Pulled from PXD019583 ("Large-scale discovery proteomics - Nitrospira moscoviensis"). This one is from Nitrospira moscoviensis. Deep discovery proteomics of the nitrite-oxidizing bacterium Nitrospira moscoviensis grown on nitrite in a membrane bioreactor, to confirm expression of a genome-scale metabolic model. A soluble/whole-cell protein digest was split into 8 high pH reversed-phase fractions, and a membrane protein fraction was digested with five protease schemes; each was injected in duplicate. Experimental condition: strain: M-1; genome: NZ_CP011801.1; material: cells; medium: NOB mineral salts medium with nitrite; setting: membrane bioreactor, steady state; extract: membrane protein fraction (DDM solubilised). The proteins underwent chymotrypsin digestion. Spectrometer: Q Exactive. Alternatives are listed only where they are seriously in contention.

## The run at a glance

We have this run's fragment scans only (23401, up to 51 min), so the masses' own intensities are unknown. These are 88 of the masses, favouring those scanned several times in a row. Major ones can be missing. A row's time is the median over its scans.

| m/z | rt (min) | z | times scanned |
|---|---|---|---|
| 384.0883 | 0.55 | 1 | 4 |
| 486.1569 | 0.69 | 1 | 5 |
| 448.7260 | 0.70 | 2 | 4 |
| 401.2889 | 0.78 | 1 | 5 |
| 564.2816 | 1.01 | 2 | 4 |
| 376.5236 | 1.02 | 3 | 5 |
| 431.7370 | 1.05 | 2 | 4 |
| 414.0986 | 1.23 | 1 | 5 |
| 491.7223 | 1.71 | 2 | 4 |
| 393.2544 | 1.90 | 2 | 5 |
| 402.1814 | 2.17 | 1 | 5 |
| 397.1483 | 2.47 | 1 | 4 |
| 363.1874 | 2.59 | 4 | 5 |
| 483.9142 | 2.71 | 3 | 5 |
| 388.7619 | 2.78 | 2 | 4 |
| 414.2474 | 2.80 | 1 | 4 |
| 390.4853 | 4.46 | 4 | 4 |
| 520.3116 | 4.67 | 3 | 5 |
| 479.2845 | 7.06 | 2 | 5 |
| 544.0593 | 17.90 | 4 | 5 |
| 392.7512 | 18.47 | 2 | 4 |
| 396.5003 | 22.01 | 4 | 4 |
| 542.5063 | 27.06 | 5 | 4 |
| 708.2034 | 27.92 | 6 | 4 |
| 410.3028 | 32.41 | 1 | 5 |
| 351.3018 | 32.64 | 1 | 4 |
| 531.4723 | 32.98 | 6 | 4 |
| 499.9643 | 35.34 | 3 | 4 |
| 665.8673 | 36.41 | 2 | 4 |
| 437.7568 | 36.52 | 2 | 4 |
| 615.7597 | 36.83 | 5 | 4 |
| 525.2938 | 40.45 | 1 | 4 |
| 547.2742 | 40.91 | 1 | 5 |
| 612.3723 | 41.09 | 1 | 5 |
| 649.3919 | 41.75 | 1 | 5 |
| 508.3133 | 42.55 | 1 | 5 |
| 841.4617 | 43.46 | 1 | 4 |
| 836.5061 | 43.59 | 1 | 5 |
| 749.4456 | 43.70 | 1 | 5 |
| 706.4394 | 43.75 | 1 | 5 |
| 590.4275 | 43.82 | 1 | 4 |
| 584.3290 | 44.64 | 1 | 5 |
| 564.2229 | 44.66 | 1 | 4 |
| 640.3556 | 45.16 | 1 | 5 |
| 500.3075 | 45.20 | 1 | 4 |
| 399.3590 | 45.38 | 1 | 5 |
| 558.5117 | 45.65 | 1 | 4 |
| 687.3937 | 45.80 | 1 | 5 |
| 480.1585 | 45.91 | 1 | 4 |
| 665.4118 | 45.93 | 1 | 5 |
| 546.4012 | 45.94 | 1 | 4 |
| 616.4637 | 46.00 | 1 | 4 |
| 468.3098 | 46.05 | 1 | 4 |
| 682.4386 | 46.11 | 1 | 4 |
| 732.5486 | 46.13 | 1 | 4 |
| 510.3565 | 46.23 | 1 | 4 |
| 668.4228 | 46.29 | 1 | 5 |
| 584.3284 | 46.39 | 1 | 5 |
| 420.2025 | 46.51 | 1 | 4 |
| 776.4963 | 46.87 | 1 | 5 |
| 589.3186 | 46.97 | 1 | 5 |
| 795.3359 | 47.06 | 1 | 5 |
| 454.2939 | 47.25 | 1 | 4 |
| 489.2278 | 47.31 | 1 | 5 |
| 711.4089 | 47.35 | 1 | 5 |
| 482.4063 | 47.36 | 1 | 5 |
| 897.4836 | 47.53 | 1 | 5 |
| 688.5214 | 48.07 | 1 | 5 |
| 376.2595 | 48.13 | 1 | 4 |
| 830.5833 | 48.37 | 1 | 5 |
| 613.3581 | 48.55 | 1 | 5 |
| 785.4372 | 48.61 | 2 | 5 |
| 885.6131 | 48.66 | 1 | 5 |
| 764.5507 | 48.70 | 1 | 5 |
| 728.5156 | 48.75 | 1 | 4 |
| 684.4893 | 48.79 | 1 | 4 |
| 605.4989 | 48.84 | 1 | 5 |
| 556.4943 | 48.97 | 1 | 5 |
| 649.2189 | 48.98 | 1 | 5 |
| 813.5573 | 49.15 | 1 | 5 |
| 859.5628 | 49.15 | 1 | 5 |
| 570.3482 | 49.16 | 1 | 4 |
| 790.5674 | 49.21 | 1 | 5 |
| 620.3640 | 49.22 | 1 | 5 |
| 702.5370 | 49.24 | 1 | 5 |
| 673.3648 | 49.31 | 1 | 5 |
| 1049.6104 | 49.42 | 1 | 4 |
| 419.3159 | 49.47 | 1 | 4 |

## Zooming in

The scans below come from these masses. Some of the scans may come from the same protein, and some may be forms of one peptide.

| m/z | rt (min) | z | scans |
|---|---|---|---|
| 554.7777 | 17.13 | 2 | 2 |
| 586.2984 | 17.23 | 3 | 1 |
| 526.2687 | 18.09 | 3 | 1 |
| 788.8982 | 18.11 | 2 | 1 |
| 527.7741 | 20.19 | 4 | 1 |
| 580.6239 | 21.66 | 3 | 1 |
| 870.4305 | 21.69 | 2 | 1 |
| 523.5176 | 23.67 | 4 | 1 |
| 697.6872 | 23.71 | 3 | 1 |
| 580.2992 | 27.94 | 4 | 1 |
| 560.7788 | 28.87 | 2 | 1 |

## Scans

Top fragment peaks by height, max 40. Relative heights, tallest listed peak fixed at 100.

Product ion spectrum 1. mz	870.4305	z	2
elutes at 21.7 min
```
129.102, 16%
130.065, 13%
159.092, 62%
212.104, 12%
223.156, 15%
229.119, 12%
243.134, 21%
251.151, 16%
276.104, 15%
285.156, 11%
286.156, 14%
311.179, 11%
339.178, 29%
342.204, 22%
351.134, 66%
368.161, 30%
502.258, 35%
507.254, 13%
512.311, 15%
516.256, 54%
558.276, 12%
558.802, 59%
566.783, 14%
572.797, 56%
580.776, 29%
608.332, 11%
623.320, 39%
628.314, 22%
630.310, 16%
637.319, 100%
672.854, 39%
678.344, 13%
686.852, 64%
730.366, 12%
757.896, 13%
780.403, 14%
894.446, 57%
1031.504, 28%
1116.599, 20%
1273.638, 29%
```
Labelled peaks: y2 +WY (368.161) | b3 +[Gln->pyro-Glu]-QAR (339.178) | b8 (894.446) | b9 +H (1031.504) | b9^2+ (516.256) | b10^2+ +I (572.797) | b11 +E (1273.638) | b11^2+ (637.319) | b12^2+ +V (686.852) | b9-18^2+ (507.254) | b11-18^2+ (628.314) | b12-17^2+ (678.344) | HI-28 internal (223.156) | EV internal (229.119) | IE internal (243.134) | HI internal (251.151) | VW internal (286.156) | IEV internal (342.204) | immonium W (159.092)
Best candidate: [Gln->pyro-Glu]-QARPTKNDHIEVWY
Assignment confidence: 90%
Source protein: Alginate export domain-containing protein (NITMOv2_4425, A0A0K2GIM6)

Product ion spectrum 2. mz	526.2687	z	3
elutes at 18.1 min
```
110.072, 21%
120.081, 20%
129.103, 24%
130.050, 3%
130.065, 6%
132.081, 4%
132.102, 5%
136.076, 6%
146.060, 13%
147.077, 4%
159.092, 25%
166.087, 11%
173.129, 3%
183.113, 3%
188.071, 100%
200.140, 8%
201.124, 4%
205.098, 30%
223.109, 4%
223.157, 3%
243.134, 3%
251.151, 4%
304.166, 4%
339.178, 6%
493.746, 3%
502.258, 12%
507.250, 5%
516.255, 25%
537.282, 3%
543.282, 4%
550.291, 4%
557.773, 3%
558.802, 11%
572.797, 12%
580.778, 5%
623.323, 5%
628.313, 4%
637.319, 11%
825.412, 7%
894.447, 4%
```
Against scan 1, this peptide measures about 163.06 Da lighter. Recurring here: that scan's b3, b8, b9^2+, b10^2+ and b11^2+. Shifted by that mass: that scan's y2 to 205.098 (y1 here).
Labelled peaks: y1 +W (205.098) | y2 +V (304.166) | b3 +[Gln->pyro-Glu]-QAR (339.178) | b5 +PT (537.282) | b8 +KND (894.447) | b9^2+ +H (516.255) | b10^2+ +I (572.797) | b11^2+ +E (637.319) | b9-18^2+ (507.250) | b11-18^2+ (628.313) | immonium H (110.072) | immonium W (159.092)
Best candidate: [Gln->pyro-Glu]-QARPTKNDHIEVW
Assignment confidence: 99%
Source protein: Alginate export domain-containing protein (NITMOv2_4425, A0A0K2GIM6)

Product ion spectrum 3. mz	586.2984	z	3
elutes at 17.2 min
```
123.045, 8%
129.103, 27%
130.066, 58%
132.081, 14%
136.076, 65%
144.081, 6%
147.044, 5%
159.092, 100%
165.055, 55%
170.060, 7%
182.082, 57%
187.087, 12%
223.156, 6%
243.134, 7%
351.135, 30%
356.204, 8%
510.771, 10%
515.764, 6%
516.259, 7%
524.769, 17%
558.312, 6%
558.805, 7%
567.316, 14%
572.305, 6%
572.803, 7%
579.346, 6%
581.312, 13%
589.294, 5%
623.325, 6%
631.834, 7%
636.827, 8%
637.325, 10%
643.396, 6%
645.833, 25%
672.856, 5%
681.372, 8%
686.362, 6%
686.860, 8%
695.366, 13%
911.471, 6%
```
Compared with scan 1, this peptide measures about 17.03 Da heavier. Shifted by that mass, divided by the ion's charge: that scan's b3 to 356.204, b8 to 911.471, b9^2+ to 524.769, b10^2+ to 581.312, b11^2+ to 645.833.
Labelled peaks: y1 +Y (182.082) | b3 +QAR (356.204) | b8 (911.471) | b9^2+ +H (524.769) | b10^2+ +I (581.312) | b11^2+ +E (645.833) | b12^2+ +V (695.366) | b9-18^2+ (515.764) | b9-17^2+ (516.259) | b10-18^2+ (572.305) | b10-17^2+ (572.803) | b11-18^2+ (636.827) | b11-17^2+ (637.325) | b12-18^2+ (686.362) | b12-17^2+ (686.860) | IE internal (243.134) | immonium Y (136.076) | immonium W (159.092)
Best candidate: QARPTKNDHIEVWY
Assignment confidence: 99%
Source protein: Alginate export domain-containing protein (NITMOv2_4425, A0A0K2GIM6)

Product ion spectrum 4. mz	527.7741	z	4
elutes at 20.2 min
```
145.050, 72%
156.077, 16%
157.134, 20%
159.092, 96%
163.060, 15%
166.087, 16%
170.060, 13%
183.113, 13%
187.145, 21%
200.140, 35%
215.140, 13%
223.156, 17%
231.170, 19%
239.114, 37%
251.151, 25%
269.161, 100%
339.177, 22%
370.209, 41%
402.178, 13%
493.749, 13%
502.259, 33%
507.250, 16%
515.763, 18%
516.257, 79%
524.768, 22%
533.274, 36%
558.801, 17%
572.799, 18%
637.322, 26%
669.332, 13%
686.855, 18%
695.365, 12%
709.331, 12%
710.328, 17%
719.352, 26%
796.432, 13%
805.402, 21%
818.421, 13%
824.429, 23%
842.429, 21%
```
Compared with scan 3, the neutral mass is about 351.19 Da heavier. Shared peaks include scan 3's b9^2+ and b12^2+. Shifted by that mass: that scan's y1 to 533.274 (y4 here).
Labelled peaks: y2 +HL (269.161) | y3 +T (370.209) | y4 +Y (533.274) | y5 +W (719.352) | y6 +V (818.421) | b9^2+ (524.768) | b12^2+ +IEV (695.365) | y2-18 (251.151) | b3-17 (339.177) | b9-18^2+ (515.763) | b9-17^2+ (516.257) | b10-17^2+ (572.799) | b11-17^2+ (637.322) | b12-17^2+ (686.855) | TH internal (239.114) | YTH internal (402.178) | immonium W (159.092)
Best candidate: QARPTKNDHIEVWYTHL
Assignment confidence: 90%
Source protein: Alginate export domain-containing protein (NITMOv2_4425, A0A0K2GIM6)

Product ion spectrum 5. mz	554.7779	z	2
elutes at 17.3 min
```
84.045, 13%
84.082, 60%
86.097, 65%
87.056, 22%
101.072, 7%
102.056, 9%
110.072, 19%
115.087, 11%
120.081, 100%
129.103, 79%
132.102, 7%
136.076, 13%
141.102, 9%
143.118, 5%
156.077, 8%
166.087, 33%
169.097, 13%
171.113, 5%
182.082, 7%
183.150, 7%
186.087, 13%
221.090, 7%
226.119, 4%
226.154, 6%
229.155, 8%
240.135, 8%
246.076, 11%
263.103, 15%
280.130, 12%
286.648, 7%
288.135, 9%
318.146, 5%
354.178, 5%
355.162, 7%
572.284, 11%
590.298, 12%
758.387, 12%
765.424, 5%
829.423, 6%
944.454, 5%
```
Labelled peaks: y1 +F (166.087) | y2 +N (280.130) | b5 (590.298) | b7 +PA (758.387) | b8 +A (829.423) | y2-17 (263.103) | b2-17 (226.119) | b5-18 (572.284) | b5-18^2+ (286.648) | b8-64 (765.424) | PA-28 internal (141.102) | PA internal (169.097) | AN internal (186.087) | PAA internal (240.135) | PAAN internal (354.178) | immonium K-17 (84.082) | immonium L/I (86.097) | immonium N (87.056) | immonium F (120.081)
Best candidate: KNM[Oxidation]LSPAANF
Assignment confidence: 90%
Source protein: Alginate export domain-containing protein (NITMOv2_4425, A0A0K2GIM6)

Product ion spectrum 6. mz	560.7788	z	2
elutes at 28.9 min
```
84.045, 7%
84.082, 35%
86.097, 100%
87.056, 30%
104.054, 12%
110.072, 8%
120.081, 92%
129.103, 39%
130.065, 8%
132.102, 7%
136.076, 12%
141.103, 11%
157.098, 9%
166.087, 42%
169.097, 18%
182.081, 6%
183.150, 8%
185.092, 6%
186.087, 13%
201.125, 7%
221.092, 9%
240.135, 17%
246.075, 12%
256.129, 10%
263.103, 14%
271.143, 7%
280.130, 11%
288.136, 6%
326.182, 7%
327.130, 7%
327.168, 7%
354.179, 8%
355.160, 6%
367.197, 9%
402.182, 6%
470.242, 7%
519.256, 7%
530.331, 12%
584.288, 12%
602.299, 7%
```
Against scan 5, this peptide measures about 12.00 Da heavier. Recurring here: that scan's y1 and y2. Moved by the same mass: that scan's b5 to 602.299.
Labelled peaks: y1 +F (166.087) | y2 +N (280.130) | y5 +PAA (519.256) | b1 +[Formyl]-K (157.098) | b2 +N (271.143) | b3 +M (402.182) | b5 +LS (602.299) | y2-17 (263.103) | b5-18 (584.288) | a1 (129.103) | PA-28 internal (141.103) | PA internal (169.097) | SP internal (185.092) | AN internal (186.087) | LS internal (201.125) | PAA internal (240.135) | SPA internal (256.129) | SPAA internal (327.168) | PAAN internal (354.179) | immonium K-17 (84.082) | immonium L/I (86.097) | immonium N (87.056) | immonium M (104.054) | immonium F (120.081)
Best candidate: [Formyl]-KNMLSPAANF
Assignment confidence: 85%
Other possibilities: something else - 15%
Source protein: Alginate export domain-containing protein (NITMOv2_4425, A0A0K2GIM6)

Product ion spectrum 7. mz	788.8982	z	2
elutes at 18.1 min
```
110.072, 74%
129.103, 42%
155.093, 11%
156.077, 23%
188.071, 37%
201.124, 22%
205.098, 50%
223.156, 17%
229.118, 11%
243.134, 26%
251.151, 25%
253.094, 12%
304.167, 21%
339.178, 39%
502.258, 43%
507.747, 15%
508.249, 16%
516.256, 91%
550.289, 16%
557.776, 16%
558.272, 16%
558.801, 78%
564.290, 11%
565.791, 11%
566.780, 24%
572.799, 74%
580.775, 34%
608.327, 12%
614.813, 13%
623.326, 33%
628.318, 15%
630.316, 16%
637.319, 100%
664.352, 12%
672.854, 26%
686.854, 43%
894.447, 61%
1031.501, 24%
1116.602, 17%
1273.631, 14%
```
The same neutral mass as scan 2, at another charge and at about the same time. The peaks in common include that scan's b3, b8, b9^2+, b10^2+, b11^2+, y1 and y2.
Labelled peaks: y1 +W (205.098) | y2 +V (304.167) | b3 +[Gln->pyro-Glu]-QAR (339.178) | b8 (894.447) | b9 +H (1031.501) | b9^2+ (516.256) | b10^2+ +I (572.799) | b11 +E (1273.631) | b11^2+ (637.319) | b12^2+ +V (686.854) | b9-17^2+ (507.747) | b10-17^2+ (564.290) | b11-18^2+ (628.318) | EV-28 internal (201.124) | HI-28 internal (223.156) | EV internal (229.118) | IE internal (243.134) | HI internal (251.151) | DH internal (253.094) | immonium H (110.072) | b9-17^2+ isotope (508.249)
Best candidate: [Gln->pyro-Glu]-QARPTKNDHIEVW
Assignment confidence: 99%
Source protein: Alginate export domain-containing protein (NITMOv2_4425, A0A0K2GIM6)

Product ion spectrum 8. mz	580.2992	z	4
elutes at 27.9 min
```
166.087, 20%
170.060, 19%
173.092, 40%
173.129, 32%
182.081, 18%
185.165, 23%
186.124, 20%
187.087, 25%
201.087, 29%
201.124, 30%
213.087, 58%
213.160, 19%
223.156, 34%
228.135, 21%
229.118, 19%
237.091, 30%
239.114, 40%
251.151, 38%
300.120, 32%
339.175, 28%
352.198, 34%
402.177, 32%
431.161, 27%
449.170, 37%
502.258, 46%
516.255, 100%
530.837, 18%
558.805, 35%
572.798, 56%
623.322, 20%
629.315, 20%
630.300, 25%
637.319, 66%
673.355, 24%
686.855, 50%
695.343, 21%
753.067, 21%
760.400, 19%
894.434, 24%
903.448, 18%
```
Against scan 1, this peptide measures about 578.32 Da heavier. The peaks in common include scan 1's b3, b9^2+, b10^2+, b11^2+ and b12^2+.
Labelled peaks: y6 (760.400) | b3 +[Gln->pyro-Glu]-QAR (339.175) | b9^2+ (516.255) | b10^2+ +I (572.798) | b11^2+ +E (637.319) | b12^2+ +V (686.855) | y2-18 (228.135) | y2-17 (229.118) | THL internal (352.198) | YTH internal (402.177)
Best candidate: [Gln->pyro-Glu]-QARPTKNDHIEVWYTHLNL
Assignment confidence: 90%
Source protein: Alginate export domain-containing protein (NITMOv2_4425, A0A0K2GIM6)

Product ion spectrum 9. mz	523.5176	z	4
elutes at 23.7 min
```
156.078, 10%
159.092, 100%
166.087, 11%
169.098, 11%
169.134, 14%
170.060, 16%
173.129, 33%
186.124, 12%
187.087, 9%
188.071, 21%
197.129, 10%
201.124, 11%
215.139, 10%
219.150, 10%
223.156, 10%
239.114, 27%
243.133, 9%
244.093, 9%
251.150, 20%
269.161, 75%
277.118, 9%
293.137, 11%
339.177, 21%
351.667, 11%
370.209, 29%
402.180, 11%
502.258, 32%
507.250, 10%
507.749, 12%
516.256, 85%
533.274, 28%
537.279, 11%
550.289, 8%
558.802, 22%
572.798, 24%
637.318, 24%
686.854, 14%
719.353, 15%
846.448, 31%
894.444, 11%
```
Compared with scan 4, this peptide measures about 17.03 Da lighter. The peaks in common include that scan's y2, y3, y4 and y5. Shifted by that mass, divided by the ion's charge: that scan's b9^2+ to 516.256, b12^2+ to 686.854.
Labelled peaks: y2 +HL (269.161) | y3 +T (370.209) | y4 +Y (533.274) | y5 +W (719.353) | b3 +[Gln->pyro-Glu]-QAR (339.177) | b5 +PT (537.279) | b8 +KND (894.444) | b9^2+ +H (516.256) | b10^2+ +I (572.798) | b11^2+ +E (637.318) | b12^2+ +V (686.854) | y2-18 (251.150) | b9-18^2+ (507.250) | IE-28 internal (215.139) | TH internal (239.114) | IE internal (243.133) | YTH internal (402.180) | immonium W (159.092) | b9-18^2+ isotope (507.749)
Best candidate: [Gln->pyro-Glu]-QARPTKNDHIEVWYTHL
Assignment confidence: 99%
Source protein: Alginate export domain-containing protein (NITMOv2_4425, A0A0K2GIM6)

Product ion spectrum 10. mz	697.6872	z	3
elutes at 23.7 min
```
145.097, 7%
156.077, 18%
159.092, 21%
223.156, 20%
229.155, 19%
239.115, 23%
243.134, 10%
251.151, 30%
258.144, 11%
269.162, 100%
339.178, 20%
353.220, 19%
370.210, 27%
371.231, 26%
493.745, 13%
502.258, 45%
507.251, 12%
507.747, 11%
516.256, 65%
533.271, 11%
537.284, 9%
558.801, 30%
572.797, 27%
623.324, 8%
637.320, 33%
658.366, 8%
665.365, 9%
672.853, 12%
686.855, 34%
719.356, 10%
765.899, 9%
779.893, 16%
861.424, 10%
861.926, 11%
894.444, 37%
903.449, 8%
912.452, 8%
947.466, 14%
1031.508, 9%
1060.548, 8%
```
The same neutral mass as scan 9, at another charge and at about the same time. The peaks in common include that scan's b9^2+, b10^2+, b11^2+, b12^2+, y2, y3, y4 and y5.
Labelled peaks: y2 +HL (269.162) | y3 +T (370.210) | y4 +Y (533.271) | y5 +W (719.356) | y7 +EV (947.466) | y8 +I (1060.548) | b3 +[Gln->pyro-Glu]-QAR (339.178) | b5 +PT (537.284) | b8 +KND (894.444) | b9 +H (1031.508) | b9^2+ (516.256) | b10^2+ +I (572.797) | b11^2+ +E (637.320) | b12^2+ +V (686.855) | b13^2+ +W (779.893) | b14^2+ +Y (861.424) | y2-18 (251.151) | b9-18^2+ (507.251) | b9-17^2+ (507.747) | TH internal (239.115) | IE internal (243.134) | immonium W (159.092) | b14^2+ isotope (861.926)
Best candidate: [Gln->pyro-Glu]-QARPTKNDHIEVWYTHL
Assignment confidence: 99%
Source protein: Alginate export domain-containing protein (NITMOv2_4425, A0A0K2GIM6)

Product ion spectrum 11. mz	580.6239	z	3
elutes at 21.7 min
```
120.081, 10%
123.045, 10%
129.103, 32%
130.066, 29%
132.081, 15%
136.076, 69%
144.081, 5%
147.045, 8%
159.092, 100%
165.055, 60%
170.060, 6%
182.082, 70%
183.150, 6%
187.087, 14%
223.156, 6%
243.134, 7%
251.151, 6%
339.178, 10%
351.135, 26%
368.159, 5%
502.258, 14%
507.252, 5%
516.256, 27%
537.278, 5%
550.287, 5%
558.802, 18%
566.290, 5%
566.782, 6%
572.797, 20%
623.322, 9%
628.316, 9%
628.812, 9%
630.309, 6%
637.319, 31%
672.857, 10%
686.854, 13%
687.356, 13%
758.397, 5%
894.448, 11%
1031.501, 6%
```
Same neutral mass as scan 1, at another charge and at about the same time. Recurring here: that scan's b3, b8, b9, b9^2+, b10^2+, b11^2+, b12^2+ and y2.
Labelled peaks: y1 +Y (182.082) | y2 +W (368.159) | b3 +[Gln->pyro-Glu]-QAR (339.178) | b5 +PT (537.278) | b8 +KND (894.448) | b9 +H (1031.501) | b9^2+ (516.256) | b10^2+ +I (572.797) | b11^2+ +E (637.319) | b12^2+ +V (686.854) | b9-18^2+ (507.252) | b11-18^2+ (628.316) | HI-28 internal (223.156) | IE internal (243.134) | HI internal (251.151) | immonium Y (136.076) | immonium W (159.092) | b11-18^2+ isotope (628.812) | b12^2+ isotope (687.356)
Best candidate: [Gln->pyro-Glu]-QARPTKNDHIEVWY
Assignment confidence: 99%
Source protein: Alginate export domain-containing protein (NITMOv2_4425, A0A0K2GIM6)

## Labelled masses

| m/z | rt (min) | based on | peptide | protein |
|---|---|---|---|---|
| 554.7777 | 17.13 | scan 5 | KNM[Oxidation]LSPAANF | Alginate export domain-containing protein (A0A0K2GIM6) |
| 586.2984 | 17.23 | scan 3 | QARPTKNDHIEVWY | Alginate export domain-containing protein (A0A0K2GIM6) |
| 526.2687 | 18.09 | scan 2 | [Gln->pyro-Glu]-QARPTKNDHIEVW | Alginate export domain-containing protein (A0A0K2GIM6) |
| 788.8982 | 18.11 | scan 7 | [Gln->pyro-Glu]-QARPTKNDHIEVW | Alginate export domain-containing protein (A0A0K2GIM6) |
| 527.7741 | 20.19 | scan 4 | QARPTKNDHIEVWYTHL | Alginate export domain-containing protein (A0A0K2GIM6) |
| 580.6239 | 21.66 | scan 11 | [Gln->pyro-Glu]-QARPTKNDHIEVWY | Alginate export domain-containing protein (A0A0K2GIM6) |
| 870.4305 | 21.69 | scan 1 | [Gln->pyro-Glu]-QARPTKNDHIEVWY | Alginate export domain-containing protein (A0A0K2GIM6) |
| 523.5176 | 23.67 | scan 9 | [Gln->pyro-Glu]-QARPTKNDHIEVWYTHL | Alginate export domain-containing protein (A0A0K2GIM6) |
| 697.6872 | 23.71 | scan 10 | [Gln->pyro-Glu]-QARPTKNDHIEVWYTHL | Alginate export domain-containing protein (A0A0K2GIM6) |
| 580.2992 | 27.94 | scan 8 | [Gln->pyro-Glu]-QARPTKNDHIEVWYTHLNL | Alginate export domain-containing protein (A0A0K2GIM6) |
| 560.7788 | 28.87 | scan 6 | [Formyl]-KNMLSPAANF | Alginate export domain-containing protein (A0A0K2GIM6) |

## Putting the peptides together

- Scans 1, 2, 3, 4, 5, 6, 7, 8, 9, 10 and 11: 5 peptides of Alginate export domain-containing protein (NITMOv2_4425, A0A0K2GIM6). These scans cover residues 460-488 of its 568 residues.